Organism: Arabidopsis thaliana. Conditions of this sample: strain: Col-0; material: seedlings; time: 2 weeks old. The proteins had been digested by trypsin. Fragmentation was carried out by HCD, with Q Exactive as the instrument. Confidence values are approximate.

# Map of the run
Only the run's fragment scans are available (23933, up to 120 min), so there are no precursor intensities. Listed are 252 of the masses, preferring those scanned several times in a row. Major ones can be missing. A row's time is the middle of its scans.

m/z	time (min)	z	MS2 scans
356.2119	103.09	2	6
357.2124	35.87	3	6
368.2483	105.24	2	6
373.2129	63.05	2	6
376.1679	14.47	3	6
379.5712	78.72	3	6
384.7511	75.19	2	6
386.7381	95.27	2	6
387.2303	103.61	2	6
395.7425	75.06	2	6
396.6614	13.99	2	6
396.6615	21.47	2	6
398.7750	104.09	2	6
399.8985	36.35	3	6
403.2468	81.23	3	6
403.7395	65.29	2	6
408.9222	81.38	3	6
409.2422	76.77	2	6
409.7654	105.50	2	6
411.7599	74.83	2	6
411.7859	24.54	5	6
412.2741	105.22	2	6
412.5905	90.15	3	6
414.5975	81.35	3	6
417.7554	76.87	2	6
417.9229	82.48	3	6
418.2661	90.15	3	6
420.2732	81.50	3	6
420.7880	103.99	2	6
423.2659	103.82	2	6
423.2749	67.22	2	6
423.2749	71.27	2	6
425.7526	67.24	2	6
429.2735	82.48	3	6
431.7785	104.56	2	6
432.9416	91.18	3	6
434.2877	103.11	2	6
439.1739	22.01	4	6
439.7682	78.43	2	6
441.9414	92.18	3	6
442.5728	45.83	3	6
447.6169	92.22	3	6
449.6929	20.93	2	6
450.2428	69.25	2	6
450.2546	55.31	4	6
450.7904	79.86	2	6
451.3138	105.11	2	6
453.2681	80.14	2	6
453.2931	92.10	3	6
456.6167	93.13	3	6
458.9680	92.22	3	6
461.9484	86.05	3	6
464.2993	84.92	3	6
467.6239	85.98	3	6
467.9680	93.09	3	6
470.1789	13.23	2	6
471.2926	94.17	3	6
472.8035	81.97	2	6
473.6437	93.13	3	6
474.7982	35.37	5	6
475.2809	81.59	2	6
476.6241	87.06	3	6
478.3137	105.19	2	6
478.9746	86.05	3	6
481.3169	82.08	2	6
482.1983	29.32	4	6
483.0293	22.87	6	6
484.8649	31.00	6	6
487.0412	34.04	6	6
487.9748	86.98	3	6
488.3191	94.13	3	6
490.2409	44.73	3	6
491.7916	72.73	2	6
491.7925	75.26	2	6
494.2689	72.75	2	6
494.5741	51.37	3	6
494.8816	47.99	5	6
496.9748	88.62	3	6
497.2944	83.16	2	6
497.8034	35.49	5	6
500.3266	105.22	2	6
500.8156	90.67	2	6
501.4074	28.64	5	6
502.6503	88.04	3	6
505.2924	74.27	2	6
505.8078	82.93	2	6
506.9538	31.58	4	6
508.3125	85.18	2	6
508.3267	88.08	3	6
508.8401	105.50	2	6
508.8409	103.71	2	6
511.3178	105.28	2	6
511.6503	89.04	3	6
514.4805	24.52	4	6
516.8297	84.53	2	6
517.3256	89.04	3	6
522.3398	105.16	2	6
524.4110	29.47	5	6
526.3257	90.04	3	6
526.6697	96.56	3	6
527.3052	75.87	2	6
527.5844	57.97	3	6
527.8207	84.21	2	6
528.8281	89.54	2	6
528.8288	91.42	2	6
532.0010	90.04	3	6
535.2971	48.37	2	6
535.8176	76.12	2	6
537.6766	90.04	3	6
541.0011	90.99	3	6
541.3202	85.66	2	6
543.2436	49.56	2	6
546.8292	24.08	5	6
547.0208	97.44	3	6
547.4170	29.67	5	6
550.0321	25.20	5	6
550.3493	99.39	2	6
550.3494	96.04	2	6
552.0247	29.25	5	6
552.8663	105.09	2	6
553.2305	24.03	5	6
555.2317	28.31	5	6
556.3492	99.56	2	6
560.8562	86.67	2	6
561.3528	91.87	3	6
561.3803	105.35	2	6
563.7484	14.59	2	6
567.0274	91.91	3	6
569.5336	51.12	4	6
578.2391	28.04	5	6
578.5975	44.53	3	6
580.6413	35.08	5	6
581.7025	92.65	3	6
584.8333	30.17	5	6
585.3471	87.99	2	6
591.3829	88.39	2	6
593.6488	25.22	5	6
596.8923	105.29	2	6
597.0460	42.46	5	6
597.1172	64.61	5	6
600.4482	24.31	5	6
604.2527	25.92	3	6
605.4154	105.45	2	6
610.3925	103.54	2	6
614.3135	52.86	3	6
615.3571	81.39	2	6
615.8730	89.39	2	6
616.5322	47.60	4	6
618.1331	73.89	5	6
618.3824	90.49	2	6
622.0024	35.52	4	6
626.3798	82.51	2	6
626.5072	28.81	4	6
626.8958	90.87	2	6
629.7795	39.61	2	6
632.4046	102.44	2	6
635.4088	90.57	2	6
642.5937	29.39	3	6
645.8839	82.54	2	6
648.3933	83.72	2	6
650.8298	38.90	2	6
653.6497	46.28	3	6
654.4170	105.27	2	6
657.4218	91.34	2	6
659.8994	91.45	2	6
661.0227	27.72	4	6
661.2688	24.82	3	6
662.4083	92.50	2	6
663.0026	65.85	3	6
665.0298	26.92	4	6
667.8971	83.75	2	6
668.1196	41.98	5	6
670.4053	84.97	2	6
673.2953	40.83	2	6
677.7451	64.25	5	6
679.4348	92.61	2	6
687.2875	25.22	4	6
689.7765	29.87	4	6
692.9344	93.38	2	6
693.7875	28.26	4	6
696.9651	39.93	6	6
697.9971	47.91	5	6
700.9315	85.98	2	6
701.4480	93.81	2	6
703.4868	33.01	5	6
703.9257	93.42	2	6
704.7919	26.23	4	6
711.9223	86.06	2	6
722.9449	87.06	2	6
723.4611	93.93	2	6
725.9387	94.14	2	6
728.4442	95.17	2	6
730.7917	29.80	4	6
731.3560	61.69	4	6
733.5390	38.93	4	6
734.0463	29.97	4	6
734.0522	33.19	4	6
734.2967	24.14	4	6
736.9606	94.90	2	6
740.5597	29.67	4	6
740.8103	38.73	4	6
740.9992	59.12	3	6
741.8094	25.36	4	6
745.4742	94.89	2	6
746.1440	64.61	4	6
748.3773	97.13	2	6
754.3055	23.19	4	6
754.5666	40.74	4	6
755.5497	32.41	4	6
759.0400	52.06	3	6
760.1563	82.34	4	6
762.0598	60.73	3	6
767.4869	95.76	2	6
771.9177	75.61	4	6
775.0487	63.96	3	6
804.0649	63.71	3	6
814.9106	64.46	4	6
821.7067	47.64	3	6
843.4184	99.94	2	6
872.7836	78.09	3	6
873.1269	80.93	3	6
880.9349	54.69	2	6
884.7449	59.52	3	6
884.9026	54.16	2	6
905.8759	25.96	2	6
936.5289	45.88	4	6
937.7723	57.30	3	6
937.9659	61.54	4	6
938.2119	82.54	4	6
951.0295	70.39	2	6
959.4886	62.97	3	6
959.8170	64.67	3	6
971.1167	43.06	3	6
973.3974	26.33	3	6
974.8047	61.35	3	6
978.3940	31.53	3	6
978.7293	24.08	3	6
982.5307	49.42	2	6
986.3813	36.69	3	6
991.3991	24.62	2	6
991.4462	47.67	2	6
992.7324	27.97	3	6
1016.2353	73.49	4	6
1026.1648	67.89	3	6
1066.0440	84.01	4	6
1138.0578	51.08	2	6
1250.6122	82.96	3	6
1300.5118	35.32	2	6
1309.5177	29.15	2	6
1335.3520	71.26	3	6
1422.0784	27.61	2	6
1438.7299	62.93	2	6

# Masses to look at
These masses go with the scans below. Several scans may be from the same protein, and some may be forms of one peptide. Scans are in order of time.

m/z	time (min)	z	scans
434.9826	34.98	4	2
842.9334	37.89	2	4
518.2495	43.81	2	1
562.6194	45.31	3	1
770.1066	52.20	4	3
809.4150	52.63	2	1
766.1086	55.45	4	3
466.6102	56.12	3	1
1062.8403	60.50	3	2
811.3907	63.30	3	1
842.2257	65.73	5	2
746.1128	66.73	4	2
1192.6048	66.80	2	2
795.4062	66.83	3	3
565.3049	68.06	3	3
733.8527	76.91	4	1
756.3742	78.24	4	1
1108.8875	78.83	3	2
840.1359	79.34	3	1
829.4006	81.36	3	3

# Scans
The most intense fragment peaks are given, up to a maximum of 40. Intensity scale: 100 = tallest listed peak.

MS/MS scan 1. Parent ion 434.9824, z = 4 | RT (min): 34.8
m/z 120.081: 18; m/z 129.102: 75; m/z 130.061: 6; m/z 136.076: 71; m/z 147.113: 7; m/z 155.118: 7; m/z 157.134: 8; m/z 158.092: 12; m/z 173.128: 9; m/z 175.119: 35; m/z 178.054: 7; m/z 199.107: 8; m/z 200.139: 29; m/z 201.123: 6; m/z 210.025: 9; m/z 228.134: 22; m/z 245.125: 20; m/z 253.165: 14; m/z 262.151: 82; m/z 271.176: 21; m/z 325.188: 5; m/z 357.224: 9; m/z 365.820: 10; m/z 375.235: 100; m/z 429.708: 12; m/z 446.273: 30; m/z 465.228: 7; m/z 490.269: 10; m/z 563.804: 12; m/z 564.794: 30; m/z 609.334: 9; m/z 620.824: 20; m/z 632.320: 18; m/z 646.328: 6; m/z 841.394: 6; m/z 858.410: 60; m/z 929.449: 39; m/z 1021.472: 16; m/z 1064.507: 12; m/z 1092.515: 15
Hits: {"AKAPENFRVDYAISR": "99%"}
Peak labels:
m/z 175.119: y1
m/z 262.151: y2
m/z 375.235: y3
m/z 446.273: y4
m/z 609.334: y5
m/z 490.269: y8 2+
m/z 563.804: y9 2+
m/z 620.824: y10 2+
m/z 200.139: b2
m/z 271.176: b3
m/z 564.794: b10 2+
m/z 646.328: b11 2+
m/z 158.092: y1-NH3
m/z 245.125: y2-NH3
m/z 357.224: y3-H2O
m/z 253.165: b3-H2O
m/z 173.128: int IS-CO
m/z 201.123: int IS
m/z 120.081: Imm-F
m/z 136.076: Imm-Y

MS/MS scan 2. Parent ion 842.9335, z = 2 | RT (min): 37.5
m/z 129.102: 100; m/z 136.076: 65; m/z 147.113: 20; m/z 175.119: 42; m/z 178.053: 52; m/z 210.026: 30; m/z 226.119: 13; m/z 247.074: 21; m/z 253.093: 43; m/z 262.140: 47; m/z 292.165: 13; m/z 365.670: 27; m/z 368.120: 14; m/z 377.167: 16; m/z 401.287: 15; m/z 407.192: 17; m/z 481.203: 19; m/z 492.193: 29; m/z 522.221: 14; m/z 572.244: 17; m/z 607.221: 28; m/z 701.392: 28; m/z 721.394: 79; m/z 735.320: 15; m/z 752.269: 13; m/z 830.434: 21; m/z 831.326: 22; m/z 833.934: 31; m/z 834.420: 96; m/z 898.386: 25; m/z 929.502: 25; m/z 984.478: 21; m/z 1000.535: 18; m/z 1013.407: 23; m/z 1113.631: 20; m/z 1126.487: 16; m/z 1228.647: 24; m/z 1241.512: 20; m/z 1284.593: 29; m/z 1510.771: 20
Hits: {"NEGRDLAVEGNEIIR": "99%"}
Peak labels:
m/z 175.119: y1
m/z 401.287: y3
m/z 701.392: y6
m/z 830.434: y7
m/z 929.502: y8
m/z 1000.535: y9
m/z 1113.631: y10
m/z 1228.647: y11
m/z 721.394: y13 2+
m/z 572.244: b5
m/z 984.478: b9
m/z 1284.593: b12
m/z 1510.771: b14
m/z 833.934: parent-H2O 2+
m/z 834.420: parent-NH3 2+

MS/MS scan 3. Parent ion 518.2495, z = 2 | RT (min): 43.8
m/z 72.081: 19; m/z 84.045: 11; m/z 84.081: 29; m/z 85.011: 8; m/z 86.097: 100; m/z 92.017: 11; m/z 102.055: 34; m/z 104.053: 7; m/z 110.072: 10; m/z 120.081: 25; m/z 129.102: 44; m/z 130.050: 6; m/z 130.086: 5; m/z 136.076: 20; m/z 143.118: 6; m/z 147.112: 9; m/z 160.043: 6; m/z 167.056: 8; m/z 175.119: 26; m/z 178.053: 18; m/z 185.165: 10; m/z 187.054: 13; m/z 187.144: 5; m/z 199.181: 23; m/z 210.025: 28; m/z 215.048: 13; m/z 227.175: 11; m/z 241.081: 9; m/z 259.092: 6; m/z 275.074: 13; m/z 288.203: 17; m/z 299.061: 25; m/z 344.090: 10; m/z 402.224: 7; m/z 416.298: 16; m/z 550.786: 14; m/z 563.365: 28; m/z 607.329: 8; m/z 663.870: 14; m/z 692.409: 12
Hits: {"C(+39.99)AEEFKLR": "75%"}
Peak labels:
m/z 175.119: y1
m/z 288.203: y2
m/z 416.298: y3
m/z 563.365: y4
m/z 692.409: y5
m/z 215.048: b2
m/z 344.090: b3
m/z 402.224: y6-H2O 2+
m/z 187.054: a2
m/z 84.045: Imm-E-H2O
m/z 84.081: Imm-K-NH3
m/z 86.097: Imm-L/I
m/z 102.055: Imm-E
m/z 120.081: Imm-F

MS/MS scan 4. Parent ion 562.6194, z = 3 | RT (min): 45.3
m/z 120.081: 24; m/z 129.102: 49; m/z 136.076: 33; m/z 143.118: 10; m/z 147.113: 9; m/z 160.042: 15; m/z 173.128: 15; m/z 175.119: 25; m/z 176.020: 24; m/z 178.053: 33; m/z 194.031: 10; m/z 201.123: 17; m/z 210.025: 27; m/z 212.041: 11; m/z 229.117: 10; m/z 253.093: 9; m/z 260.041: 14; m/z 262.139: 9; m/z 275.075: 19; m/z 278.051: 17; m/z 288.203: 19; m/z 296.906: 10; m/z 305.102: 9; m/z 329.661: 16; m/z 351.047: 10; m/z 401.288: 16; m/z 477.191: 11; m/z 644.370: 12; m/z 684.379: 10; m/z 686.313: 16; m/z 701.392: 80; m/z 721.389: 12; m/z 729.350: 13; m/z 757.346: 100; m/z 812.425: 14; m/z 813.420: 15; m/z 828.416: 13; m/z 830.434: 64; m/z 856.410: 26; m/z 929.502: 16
Relative to scan 2, the neutral mass is about 0.98 Da heavier. Shared peaks include that scan's y1, y3, y6, y7, y8 and y13 2+.
Hits: {"N(+0.98)EGRDLAVEGNEIIR": "90%"}
Peak labels:
m/z 175.119: y1
m/z 288.203: y2
m/z 401.288: y3
m/z 644.370: y5
m/z 701.392: y6
m/z 830.434: y7
m/z 929.502: y8
m/z 721.389: y13 2+
m/z 686.313: b6
m/z 757.346: b7
m/z 856.410: b8
m/z 812.425: y7-H2O
m/z 729.350: a7
m/z 828.416: a8
m/z 201.123: int DL-CO
m/z 229.117: int DL

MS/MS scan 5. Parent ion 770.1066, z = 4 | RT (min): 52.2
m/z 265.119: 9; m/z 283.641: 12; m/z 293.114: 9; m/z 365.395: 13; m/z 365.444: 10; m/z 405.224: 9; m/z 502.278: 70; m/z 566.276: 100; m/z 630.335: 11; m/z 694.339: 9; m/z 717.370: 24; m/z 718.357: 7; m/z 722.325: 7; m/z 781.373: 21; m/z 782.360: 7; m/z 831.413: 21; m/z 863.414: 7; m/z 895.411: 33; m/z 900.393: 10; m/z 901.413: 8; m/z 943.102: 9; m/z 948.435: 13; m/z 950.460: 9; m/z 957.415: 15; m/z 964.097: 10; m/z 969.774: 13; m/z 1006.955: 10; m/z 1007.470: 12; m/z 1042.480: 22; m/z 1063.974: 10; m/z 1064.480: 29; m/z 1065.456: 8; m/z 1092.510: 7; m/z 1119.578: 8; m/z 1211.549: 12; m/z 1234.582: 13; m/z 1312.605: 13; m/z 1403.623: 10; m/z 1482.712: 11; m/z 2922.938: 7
Hits: {"AVYEC(+57.02)LRGGLDFTKDDENVNSQPFM(+15.99)R": "90%"}
Peak labels:
m/z 566.276: y4
m/z 283.641: y4 2+
m/z 694.339: y5
m/z 781.373: y6
m/z 895.411: y7
m/z 969.774: y24 3+
m/z 1119.578: b10
m/z 1234.582: b11
m/z 1482.712: b13
m/z 863.414: b15 2+
m/z 1042.480: b18 2+
m/z 405.224: y3-CH4SO
m/z 502.278: y4-CH4SO
m/z 630.335: y5-CH4SO
m/z 717.370: y6-CH4SO
m/z 831.413: y7-CH4SO
m/z 1403.623: y12-CH4SO

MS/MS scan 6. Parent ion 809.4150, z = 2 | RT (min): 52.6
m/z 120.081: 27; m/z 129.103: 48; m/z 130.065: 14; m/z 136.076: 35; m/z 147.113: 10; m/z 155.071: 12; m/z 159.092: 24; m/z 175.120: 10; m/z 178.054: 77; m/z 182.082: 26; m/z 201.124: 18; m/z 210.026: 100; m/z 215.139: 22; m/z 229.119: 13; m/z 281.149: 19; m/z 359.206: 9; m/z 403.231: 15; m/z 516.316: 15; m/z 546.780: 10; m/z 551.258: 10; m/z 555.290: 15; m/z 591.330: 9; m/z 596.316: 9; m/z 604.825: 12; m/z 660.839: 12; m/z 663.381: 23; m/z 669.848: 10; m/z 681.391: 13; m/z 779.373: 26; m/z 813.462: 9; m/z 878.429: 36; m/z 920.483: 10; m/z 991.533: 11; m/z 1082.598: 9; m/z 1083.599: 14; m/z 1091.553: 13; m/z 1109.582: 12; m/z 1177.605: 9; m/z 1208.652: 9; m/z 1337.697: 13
Hits: {"(-17.03)-QLKKAEQWNVEVY": "90%"}
Peak labels:
m/z 182.082: y1
m/z 281.149: y2
m/z 681.391: b6
m/z 1109.582: b9
m/z 555.290: b9 2+
m/z 1208.652: b10
m/z 604.825: b10 2+
m/z 1337.697: b11
m/z 663.381: b6-H2O
m/z 1091.553: b9-H2O
m/z 546.780: b9-NH3 2+
m/z 596.316: b10-NH3 2+
m/z 660.839: b11-NH3 2+
m/z 136.076: Imm-Y
m/z 159.092: Imm-W

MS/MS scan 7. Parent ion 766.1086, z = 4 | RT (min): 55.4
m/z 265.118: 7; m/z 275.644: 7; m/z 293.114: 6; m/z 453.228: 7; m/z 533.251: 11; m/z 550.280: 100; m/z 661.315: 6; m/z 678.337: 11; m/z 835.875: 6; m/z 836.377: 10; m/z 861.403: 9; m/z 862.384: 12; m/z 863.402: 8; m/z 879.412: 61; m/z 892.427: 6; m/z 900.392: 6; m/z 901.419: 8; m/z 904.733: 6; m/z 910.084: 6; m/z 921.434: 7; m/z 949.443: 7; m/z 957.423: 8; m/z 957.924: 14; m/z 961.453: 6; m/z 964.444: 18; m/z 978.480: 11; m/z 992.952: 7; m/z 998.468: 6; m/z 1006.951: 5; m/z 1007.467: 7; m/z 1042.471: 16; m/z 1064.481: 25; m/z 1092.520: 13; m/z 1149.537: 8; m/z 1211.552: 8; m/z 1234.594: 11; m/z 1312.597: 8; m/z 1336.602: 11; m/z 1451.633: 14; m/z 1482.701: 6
Against scan 5, this peptide measures about 15.99 Da lighter. Recurring here: scan 5's b11, b13, b15 2+ and b18 2+. Moved by the same mass, divided by the ion's charge: that scan's y4 to 550.280, y4 2+ to 275.644, y5 to 678.337, y7 to 879.412, y24 3+ to 964.444.
Hits: {"AVYEC(+57.02)LRGGLDFTKDDENVNSQPFMR": "99%"}
Peak labels:
m/z 453.228: y3
m/z 550.280: y4
m/z 275.644: y4 2+
m/z 678.337: y5
m/z 879.412: y7
m/z 978.480: y8
m/z 1092.520: y9
m/z 1336.602: y11
m/z 1451.633: y12
m/z 910.084: y23 3+
m/z 964.444: y24 3+
m/z 892.427: b7
m/z 949.443: b8
m/z 1234.594: b11
m/z 1482.701: b13
m/z 863.402: b15 2+
m/z 1042.471: b18 2+
m/z 533.251: y4-NH3
m/z 661.315: y5-NH3
m/z 861.403: y7-H2O
m/z 862.384: y7-NH3
m/z 961.453: y8-NH3
m/z 265.118: int YE-CO
m/z 293.114: int YE

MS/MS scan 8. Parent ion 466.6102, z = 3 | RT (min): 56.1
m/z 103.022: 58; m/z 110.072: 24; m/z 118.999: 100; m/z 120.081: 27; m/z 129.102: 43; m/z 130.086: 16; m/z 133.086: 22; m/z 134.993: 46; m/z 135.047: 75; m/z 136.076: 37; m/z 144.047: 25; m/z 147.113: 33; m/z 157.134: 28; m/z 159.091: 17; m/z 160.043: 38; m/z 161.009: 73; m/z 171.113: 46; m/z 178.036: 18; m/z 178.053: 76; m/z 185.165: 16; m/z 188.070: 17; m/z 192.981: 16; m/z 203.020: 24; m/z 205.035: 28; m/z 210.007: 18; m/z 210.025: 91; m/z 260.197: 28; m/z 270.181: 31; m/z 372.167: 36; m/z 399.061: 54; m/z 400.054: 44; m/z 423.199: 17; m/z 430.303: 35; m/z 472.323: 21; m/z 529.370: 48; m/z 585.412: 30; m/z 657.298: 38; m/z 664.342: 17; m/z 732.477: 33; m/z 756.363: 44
Hits: {"YAHIGDVIVAVIK": "99%"}
Peak labels:
m/z 147.113: y1
m/z 260.197: y2
m/z 430.303: y4
m/z 529.370: y5
m/z 372.167: b3
m/z 657.298: b6
m/z 756.363: b7
m/z 129.102: y1-H2O
m/z 130.086: y1-NH3
m/z 270.181: int VAV
m/z 423.199: int HIGD
m/z 110.072: Imm-H
m/z 136.076: Imm-Y

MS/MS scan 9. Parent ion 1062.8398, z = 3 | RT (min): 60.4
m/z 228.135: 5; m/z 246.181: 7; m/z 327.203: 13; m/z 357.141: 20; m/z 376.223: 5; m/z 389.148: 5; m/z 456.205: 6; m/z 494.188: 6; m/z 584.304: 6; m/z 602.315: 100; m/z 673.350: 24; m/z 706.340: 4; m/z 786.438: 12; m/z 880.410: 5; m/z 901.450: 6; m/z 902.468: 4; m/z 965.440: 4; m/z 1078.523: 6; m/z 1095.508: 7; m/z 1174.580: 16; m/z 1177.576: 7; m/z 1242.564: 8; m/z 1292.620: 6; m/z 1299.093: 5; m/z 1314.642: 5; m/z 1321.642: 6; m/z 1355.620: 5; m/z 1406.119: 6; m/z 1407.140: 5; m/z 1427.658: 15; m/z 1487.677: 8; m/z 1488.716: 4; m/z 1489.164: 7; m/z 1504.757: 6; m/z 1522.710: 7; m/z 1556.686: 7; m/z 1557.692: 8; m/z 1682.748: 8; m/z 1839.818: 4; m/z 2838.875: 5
Hits: {"LVYTNDQGETVKGVC(+57.02)SNFLC(+57.02)DLAPGSDVK": "90%"}
Peak labels:
m/z 246.181: y2
m/z 602.315: y6
m/z 673.350: y7
m/z 786.438: y8
m/z 901.450: y9
m/z 1174.580: y11
m/z 1321.642: y12
m/z 1522.710: y14
m/z 1682.748: y15
m/z 1355.620: y25 2+
m/z 1487.677: y27 2+
m/z 376.223: b3
m/z 706.340: b6
m/z 1504.757: b14
m/z 584.304: y6-H2O
m/z 357.141: int PGSD
m/z 389.148: int LC(+57.02)D
m/z 456.205: int PGSDV
m/z 494.188: int YTND

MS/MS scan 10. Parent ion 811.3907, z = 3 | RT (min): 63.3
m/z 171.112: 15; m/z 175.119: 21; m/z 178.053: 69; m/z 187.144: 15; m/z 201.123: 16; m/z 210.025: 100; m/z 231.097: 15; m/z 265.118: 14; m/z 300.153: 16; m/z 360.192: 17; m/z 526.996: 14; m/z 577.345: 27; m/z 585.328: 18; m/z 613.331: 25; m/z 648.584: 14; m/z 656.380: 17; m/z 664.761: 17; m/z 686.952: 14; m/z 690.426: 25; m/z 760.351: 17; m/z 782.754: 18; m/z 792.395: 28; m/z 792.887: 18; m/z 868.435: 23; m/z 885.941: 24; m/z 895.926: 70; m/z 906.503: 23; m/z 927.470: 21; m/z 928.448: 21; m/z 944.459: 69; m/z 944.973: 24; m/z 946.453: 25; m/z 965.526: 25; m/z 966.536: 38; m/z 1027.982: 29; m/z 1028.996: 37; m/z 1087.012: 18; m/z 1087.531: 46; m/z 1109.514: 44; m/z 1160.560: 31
Hits: {"LTYYTPEYETKDTDILAAFR + a sodium ion in place of a proton (+21.982 Da) (site open)": "40%"}
Peak labels:
m/z 175.119: y1
m/z 577.345: y5
m/z 690.426: y6
m/z 906.503: y8
m/z 895.926: y15 2+
m/z 946.453: y16 2+
m/z 1027.982: y17 2+
m/z 1109.514: y18 2+
m/z 360.192: b3-H2O
m/z 187.144: a2

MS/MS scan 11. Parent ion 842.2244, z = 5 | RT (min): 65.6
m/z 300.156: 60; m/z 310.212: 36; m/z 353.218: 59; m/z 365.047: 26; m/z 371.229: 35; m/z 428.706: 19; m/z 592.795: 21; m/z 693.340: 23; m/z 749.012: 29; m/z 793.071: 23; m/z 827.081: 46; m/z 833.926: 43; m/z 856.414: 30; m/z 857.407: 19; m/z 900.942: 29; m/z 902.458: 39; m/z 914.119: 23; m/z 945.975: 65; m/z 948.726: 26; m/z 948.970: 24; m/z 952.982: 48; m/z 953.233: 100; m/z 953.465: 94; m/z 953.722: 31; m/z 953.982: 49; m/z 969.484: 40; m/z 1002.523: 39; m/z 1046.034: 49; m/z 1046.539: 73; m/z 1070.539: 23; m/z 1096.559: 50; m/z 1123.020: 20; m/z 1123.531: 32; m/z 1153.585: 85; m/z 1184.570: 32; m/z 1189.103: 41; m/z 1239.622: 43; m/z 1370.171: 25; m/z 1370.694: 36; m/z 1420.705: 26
Hits: {"ELGVPIVMHDYLTGGFTANTSLSHYC(+57.02)RDNGLLLHIHR": "90%"}
Peak labels:
m/z 833.926: y13 2+
m/z 902.458: y14 2+
m/z 945.975: y15 2+
m/z 1002.523: y16 2+
m/z 1046.034: y17 2+
m/z 1096.559: y18 2+
m/z 1153.585: y19 2+
m/z 1189.103: y20 2+
m/z 793.071: y20 3+
m/z 1239.622: y21 2+
m/z 1370.171: y24 2+
m/z 1420.705: y25 2+
m/z 1123.531: y29 3+
m/z 300.156: b3
m/z 856.414: b16-H2O 2+
m/z 310.212: int VPI
m/z 693.340: int PIVMHD
m/z 1046.539: y17 2+ isotope

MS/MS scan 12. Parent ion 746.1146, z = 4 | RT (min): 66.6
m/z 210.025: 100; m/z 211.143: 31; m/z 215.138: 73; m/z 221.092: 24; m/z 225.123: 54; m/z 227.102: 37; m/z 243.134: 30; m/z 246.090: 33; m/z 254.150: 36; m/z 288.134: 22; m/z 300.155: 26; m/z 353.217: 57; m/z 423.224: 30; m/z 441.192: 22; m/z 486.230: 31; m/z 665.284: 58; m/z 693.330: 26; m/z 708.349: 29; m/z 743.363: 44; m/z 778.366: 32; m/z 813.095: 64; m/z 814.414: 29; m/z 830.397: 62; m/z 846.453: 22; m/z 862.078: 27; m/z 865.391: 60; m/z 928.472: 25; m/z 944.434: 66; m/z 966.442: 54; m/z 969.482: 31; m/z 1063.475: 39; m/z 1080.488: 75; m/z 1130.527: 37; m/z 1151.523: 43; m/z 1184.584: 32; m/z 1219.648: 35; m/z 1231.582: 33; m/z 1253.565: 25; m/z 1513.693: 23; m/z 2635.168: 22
Hits: {"ELGVPIVMHDYLTGGFTANTSLSHYCR": "90%"}
Peak labels:
m/z 441.192: y3
m/z 665.284: y5
m/z 778.366: y6
m/z 865.391: y7
m/z 966.442: y8
m/z 1080.488: y9
m/z 1151.523: y10
m/z 486.230: y13 3+
m/z 1513.693: y14
m/z 243.134: b2
m/z 300.155: b3
m/z 1063.475: y9-NH3
m/z 225.123: b2-H2O
m/z 215.138: a2
m/z 254.150: int GVP

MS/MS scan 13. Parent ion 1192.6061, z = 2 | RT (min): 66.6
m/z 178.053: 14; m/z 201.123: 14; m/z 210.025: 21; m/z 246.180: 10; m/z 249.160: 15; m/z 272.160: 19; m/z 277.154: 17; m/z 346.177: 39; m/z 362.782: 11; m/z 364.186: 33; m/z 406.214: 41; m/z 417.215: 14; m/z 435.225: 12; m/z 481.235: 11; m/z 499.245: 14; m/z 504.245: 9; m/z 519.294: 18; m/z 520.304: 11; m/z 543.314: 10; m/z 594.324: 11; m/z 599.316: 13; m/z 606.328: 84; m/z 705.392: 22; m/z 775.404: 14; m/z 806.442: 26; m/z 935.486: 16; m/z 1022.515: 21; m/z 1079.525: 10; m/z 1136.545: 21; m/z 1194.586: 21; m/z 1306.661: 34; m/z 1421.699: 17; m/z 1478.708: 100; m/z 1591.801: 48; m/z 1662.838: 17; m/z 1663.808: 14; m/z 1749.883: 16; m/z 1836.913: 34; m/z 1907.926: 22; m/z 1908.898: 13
Hits: {"LYSIASSALGDLGNSETVSLC(+57.02)VK": "99%"}
Peak labels:
m/z 246.180: y2
m/z 406.214: y3
m/z 519.294: y4
m/z 606.328: y5
m/z 705.392: y6
m/z 806.442: y7
m/z 935.486: y8
m/z 1022.515: y9
m/z 1136.545: y10
m/z 1306.661: y12
m/z 1421.699: y13
m/z 1478.708: y14
m/z 1591.801: y15
m/z 1662.838: y16
m/z 1749.883: y17
m/z 1836.913: y18
m/z 1907.926: y19
m/z 277.154: b2
m/z 364.186: b3
m/z 346.177: b3-H2O
m/z 775.404: b8-H2O
m/z 249.160: a2
m/z 201.123: int SI
m/z 272.160: int SIA
m/z 435.225: int YSIA

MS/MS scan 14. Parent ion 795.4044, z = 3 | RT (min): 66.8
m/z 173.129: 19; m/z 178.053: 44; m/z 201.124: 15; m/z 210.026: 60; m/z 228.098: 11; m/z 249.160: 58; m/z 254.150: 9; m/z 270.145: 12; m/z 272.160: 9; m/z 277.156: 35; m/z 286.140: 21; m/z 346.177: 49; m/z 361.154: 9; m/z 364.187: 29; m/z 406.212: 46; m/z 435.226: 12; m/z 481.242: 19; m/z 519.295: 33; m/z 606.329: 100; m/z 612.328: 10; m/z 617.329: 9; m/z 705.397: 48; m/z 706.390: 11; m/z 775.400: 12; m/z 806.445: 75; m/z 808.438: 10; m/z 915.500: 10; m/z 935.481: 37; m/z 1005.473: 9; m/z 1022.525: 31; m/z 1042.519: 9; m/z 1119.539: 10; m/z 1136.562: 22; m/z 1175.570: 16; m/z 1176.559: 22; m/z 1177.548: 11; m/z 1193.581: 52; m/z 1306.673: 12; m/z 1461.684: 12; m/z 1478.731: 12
The same neutral mass as scan 13, in a different charge state and at about the same time. The peaks in common include scan 13's y5, y6, y7, y8, y9, y10, y12 and y14.
Hits: {"LYSIASSALGDLGNSETVSLC(+57.02)VK": "99%"}
Peak labels:
m/z 406.212: y3
m/z 519.295: y4
m/z 606.329: y5
m/z 705.397: y6
m/z 806.445: y7
m/z 935.481: y8
m/z 1022.525: y9
m/z 1136.562: y10
m/z 1193.581: y11
m/z 1306.673: y12
m/z 1478.731: y14
m/z 277.156: b2
m/z 364.187: b3
m/z 1119.539: y10-NH3
m/z 1175.570: y11-H2O
m/z 1176.559: y11-NH3
m/z 1461.684: y14-NH3
m/z 346.177: b3-H2O
m/z 617.329: b6-H2O
m/z 775.400: b8-H2O
m/z 249.160: a2
m/z 173.129: int SI-CO
m/z 201.124: int SI
m/z 254.150: int SIA-H2O
m/z 272.160: int SIA
m/z 286.140: int LGD
m/z 361.154: int SLC(+57.02)
m/z 435.226: int YSIA

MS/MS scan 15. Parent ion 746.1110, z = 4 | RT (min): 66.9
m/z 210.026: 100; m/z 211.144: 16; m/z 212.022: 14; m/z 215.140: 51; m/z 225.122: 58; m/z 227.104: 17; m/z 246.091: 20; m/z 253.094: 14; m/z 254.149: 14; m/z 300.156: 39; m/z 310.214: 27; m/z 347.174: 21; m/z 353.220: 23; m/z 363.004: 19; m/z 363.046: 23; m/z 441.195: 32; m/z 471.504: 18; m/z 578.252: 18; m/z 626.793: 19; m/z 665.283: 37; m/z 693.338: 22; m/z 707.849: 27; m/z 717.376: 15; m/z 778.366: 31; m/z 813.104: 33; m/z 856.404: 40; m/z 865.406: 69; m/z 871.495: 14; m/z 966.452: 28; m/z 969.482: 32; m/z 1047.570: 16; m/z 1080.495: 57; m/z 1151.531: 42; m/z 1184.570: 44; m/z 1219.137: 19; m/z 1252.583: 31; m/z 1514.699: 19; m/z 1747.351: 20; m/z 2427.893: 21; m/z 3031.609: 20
The same precursor as scan 12 and at about the same time. Recurring here: scan 12's b3, y3, y5, y6, y7, y8, y9 and y10.
Hits: {"ELGVPIVMHDYLTGGFTANTSLSHYCR": "90%"}
Peak labels:
m/z 441.195: y3
m/z 578.252: y4
m/z 665.283: y5
m/z 778.366: y6
m/z 865.406: y7
m/z 966.452: y8
m/z 1080.495: y9
m/z 1151.531: y10
m/z 1252.583: y11
m/z 626.793: y11 2+
m/z 300.156: b3
m/z 225.122: b2-H2O
m/z 215.140: a2
m/z 211.144: int PI
m/z 253.094: int HD
m/z 254.149: int GVP
m/z 310.214: int VPI
m/z 693.338: int PIVMHD

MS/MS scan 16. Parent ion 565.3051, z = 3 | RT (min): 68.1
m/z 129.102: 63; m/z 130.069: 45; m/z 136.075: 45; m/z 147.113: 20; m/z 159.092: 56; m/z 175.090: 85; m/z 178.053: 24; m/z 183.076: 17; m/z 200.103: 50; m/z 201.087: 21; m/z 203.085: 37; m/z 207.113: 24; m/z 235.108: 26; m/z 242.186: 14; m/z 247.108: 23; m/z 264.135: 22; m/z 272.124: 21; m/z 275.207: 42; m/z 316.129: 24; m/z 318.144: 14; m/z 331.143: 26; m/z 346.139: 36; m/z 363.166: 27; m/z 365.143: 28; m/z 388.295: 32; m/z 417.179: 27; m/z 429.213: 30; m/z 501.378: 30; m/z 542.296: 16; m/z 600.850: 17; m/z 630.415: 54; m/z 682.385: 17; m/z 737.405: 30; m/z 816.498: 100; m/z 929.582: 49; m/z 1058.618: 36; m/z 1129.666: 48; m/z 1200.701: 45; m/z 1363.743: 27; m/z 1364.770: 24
Hits: {"MAQYAAELWELLKK": "99%"}
Peak labels:
m/z 147.113: y1
m/z 275.207: y2
m/z 388.295: y3
m/z 501.378: y4
m/z 630.415: y5
m/z 816.498: y6
m/z 929.582: y7
m/z 1058.618: y8
m/z 1129.666: y9
m/z 1200.701: y10
m/z 600.850: y10 2+
m/z 1363.743: y11
m/z 682.385: y11 2+
m/z 203.085: b2
m/z 331.143: b3
m/z 129.102: y1-H2O
m/z 737.405: y12-H2O 2+
m/z 175.090: a2
m/z 183.076: int AE-H2O
m/z 200.103: int AQ
m/z 201.087: int AE
m/z 207.113: int YA-CO
m/z 235.108: int YA
m/z 242.186: int LK
m/z 272.124: int AAE
m/z 316.129: int WE
m/z 363.166: int AQY
m/z 429.213: int ELW
m/z 542.296: int LWEL
m/z 136.075: Imm-Y
m/z 159.092: Imm-W

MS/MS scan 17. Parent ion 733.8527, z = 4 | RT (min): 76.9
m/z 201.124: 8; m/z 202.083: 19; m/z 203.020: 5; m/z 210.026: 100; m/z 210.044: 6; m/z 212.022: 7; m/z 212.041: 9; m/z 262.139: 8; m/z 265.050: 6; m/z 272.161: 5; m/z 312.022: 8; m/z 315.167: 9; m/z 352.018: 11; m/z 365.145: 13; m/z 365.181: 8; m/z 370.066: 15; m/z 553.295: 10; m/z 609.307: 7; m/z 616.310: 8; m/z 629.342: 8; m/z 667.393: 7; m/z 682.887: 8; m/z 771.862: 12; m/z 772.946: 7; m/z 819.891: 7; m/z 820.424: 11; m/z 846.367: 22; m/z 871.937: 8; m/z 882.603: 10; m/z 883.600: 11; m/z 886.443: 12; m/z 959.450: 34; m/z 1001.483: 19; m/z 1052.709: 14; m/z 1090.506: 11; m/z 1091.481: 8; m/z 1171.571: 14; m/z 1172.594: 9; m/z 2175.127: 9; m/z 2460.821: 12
Hits: {"GMEKGIDDIMVSLAANDGIDWFDYKK picked at isotope +1": "90%"}
Peak labels:
m/z 553.295: y4
m/z 886.443: y6
m/z 1001.483: y7
m/z 1171.571: y9
m/z 771.862: y13 2+
m/z 871.937: y15 2+
m/z 616.310: b6
m/z 846.367: b8
m/z 959.450: b9
m/z 1090.506: b10
m/z 819.891: y14-NH3 2+
m/z 272.161: int SLA
m/z 315.167: int EKG

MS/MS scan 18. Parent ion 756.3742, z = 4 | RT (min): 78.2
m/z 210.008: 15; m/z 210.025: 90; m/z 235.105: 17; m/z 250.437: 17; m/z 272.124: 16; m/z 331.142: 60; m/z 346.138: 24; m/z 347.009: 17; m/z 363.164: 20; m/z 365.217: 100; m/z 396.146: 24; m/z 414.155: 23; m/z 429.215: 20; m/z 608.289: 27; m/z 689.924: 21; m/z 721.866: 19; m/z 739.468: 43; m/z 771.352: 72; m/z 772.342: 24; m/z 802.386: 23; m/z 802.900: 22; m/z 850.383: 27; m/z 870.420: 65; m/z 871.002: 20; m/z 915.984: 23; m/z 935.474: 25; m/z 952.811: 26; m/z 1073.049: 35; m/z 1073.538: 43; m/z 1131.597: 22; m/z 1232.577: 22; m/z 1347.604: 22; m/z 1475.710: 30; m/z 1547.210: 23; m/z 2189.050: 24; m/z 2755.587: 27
Hits: {"MAQYAAELWELLKKDNTFVYMC(+57.02)GLK": "90%"}
Peak labels:
m/z 608.289: y5
m/z 771.352: y6
m/z 870.420: y7
m/z 1232.577: y10
m/z 1347.604: y11
m/z 1475.710: y12
m/z 1073.049: y17 2+
m/z 331.142: b3
m/z 272.124: int AAE
m/z 363.164: int AQY
m/z 429.215: int ELW

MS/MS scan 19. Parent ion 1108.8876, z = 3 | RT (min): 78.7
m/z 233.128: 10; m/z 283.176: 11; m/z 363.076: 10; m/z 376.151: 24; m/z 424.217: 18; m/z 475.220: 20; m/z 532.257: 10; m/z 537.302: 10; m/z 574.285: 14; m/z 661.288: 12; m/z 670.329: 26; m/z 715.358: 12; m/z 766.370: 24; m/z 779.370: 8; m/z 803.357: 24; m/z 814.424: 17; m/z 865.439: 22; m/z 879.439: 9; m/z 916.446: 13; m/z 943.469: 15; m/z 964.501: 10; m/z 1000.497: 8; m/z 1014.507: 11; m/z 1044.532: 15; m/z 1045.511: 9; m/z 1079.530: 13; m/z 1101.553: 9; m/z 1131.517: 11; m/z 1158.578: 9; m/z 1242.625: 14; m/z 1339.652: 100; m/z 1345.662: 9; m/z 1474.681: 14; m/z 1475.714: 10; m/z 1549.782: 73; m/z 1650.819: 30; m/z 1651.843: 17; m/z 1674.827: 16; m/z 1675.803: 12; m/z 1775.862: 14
Hits: {"GPKPGFMVEGMTLETVTPIPYDVVNDLKGGY": "99%"}
Peak labels:
m/z 424.217: y4
m/z 537.302: y5
m/z 766.370: y7
m/z 865.439: y8
m/z 964.501: y9
m/z 1079.530: y10
m/z 1339.652: y12
m/z 670.329: y12 2+
m/z 1549.782: y14
m/z 1650.819: y15
m/z 283.176: b3
m/z 715.358: b7
m/z 814.424: b8
m/z 943.469: b9
m/z 1000.497: b10
m/z 1131.517: b11
m/z 1345.662: b13
m/z 1674.827: b16
m/z 1775.862: b17
m/z 779.370: b15-H2O 2+
m/z 879.439: b17-H2O 2+
m/z 376.151: int PYD
m/z 475.220: int MTLE
m/z 532.257: int PGFMV
m/z 574.285: int PYDVV

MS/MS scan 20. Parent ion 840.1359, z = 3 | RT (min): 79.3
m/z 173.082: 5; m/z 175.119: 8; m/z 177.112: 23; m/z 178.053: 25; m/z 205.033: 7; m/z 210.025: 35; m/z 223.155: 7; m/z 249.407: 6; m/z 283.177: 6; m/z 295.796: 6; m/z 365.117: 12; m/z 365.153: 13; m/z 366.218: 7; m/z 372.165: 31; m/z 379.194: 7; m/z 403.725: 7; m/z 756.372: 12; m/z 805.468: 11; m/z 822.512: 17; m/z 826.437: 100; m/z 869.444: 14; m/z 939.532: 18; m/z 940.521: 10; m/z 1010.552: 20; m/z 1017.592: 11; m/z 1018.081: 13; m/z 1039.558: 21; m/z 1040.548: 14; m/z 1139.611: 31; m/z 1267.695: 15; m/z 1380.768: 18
Compared with scan 8, this peptide measures about 1120.58 Da heavier. The peaks in common include that scan's b3 and b7. Shifted by that mass: that scan's y1 to 1267.695 (y11 here), y2 to 1380.768 (y12 here).
Hits: {"YAHIGDVIVAVIKEAIPNTPLER": "99%"}
Peak labels:
m/z 175.119: y1
m/z 826.437: y7
m/z 939.532: y8
m/z 1010.552: y9
m/z 1139.611: y10
m/z 1267.695: y11
m/z 1380.768: y12
m/z 1017.592: y19 2+
m/z 372.165: b3
m/z 756.372: b7
m/z 869.444: b8
m/z 1039.558: b10

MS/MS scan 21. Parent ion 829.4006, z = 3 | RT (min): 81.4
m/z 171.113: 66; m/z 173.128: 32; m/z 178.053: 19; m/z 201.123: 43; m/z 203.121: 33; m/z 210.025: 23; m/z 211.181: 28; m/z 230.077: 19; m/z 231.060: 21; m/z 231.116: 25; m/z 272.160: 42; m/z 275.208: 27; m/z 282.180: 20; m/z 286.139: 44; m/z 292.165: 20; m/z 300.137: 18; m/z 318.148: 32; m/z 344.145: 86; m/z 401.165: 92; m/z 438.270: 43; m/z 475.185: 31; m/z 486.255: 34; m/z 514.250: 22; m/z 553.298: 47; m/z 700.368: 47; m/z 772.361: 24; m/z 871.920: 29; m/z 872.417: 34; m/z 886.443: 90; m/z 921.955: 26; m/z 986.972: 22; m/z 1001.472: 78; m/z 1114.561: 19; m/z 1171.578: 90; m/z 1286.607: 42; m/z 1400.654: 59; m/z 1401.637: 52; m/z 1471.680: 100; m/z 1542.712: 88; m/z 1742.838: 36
Hits: {"GIDDIMVSLAANDGIDWFDYKK": "99%"}
Peak labels:
m/z 275.208: y2
m/z 438.270: y3
m/z 553.298: y4
m/z 700.368: y5
m/z 886.443: y6
m/z 1001.472: y7
m/z 1114.561: y8
m/z 1171.578: y9
m/z 1286.607: y10
m/z 1400.654: y11
m/z 1471.680: y12
m/z 1542.712: y13
m/z 1742.838: y15
m/z 871.920: y15 2+
m/z 986.972: y17 2+
m/z 171.113: b2
m/z 286.139: b3
m/z 401.165: b4
m/z 514.250: b5
m/z 486.255: a5
m/z 173.128: int SL-CO
m/z 201.123: int SL
m/z 203.121: int MV-CO
m/z 230.077: int ND
m/z 231.060: int DD
m/z 231.116: int MV
m/z 272.160: int SLA
m/z 292.165: int YK
m/z 300.137: int MVS-H2O
m/z 318.148: int MVS
m/z 344.145: int IDD
m/z 475.185: int DDIM
m/z 872.417: y15 2+ isotope

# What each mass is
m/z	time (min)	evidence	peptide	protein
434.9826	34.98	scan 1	AKAPENFRVDYAISR	LFNR2
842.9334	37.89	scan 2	NEGRDLAVEGNEIIR	rbcL
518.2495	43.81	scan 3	C(+39.99)AEEFKLR (uncertain)	RPL21A (or a close relative), if the peptide is right
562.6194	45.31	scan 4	N(+0.98)EGRDLAVEGNEIIR	rbcL
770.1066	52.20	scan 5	AVYEC(+57.02)LRGGLDFTKDDENVNSQPFM(+15.99)R	rbcL
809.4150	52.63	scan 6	(-17.03)-QLKKAEQWNVEVY	LFNR2
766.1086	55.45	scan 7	AVYEC(+57.02)LRGGLDFTKDDENVNSQPFMR	rbcL
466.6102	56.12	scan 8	YAHIGDVIVAVIK	rpl14
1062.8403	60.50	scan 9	LVYTNDQGETVKGVC(+57.02)SNFLC(+57.02)DLAPGSDVK	LFNR2
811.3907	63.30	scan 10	LTYYTPEYETKDTDILAAFR + a sodium ion in place of a proton (+21.982 Da) (site open) (only a guess)	rbcL, if the peptide is right
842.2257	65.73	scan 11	ELGVPIVMHDYLTGGFTANTSLSHYC(+57.02)RDNGLLLHIHR	rbcL
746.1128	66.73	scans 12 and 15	ELGVPIVMHDYLTGGFTANTSLSHYCR	rbcL
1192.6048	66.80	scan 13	LYSIASSALGDLGNSETVSLC(+57.02)VK	LFNR2
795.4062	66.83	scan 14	LYSIASSALGDLGNSETVSLC(+57.02)VK	LFNR2
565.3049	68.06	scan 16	MAQYAAELWELLKK	LFNR2
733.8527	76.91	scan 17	GMEKGIDDIMVSLAANDGIDWFDYKK picked at isotope +1	LFNR2
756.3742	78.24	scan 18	MAQYAAELWELLKKDNTFVYMC(+57.02)GLK	LFNR2
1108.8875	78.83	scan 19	GPKPGFMVEGMTLETVTPIPYDVVNDLKGGY	RPL21A (or a close relative)
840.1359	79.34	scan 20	YAHIGDVIVAVIKEAIPNTPLER	rpl14
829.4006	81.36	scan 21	GIDDIMVSLAANDGIDWFDYKK	LFNR2

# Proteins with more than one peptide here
- Scans 1, 6, 9, 13, 14, 16, 17, 18 and 21: 8 peptides of Ferredoxin--NADP reductase, leaf isozyme 2, chloroplastic (LFNR2, Q8W493). These scans cover residues 149-171, 173-201, 276-290 and 306-369 of its 369 residues.
- Scans 2, 4, 5, 7, 11, 12 and 15: 4 peptides of Ribulose bisphosphate carboxylase large chain (rbcL, O03042). These scans cover residues 188-213, 259-295 and 432-446 of its 479 residues. Scan 10 may belong here too.
- Scans 8 and 20: 2 peptides of Large ribosomal subunit protein uL14c (rpl14, P56792). These scans cover residues 32-54 of its 122 residues.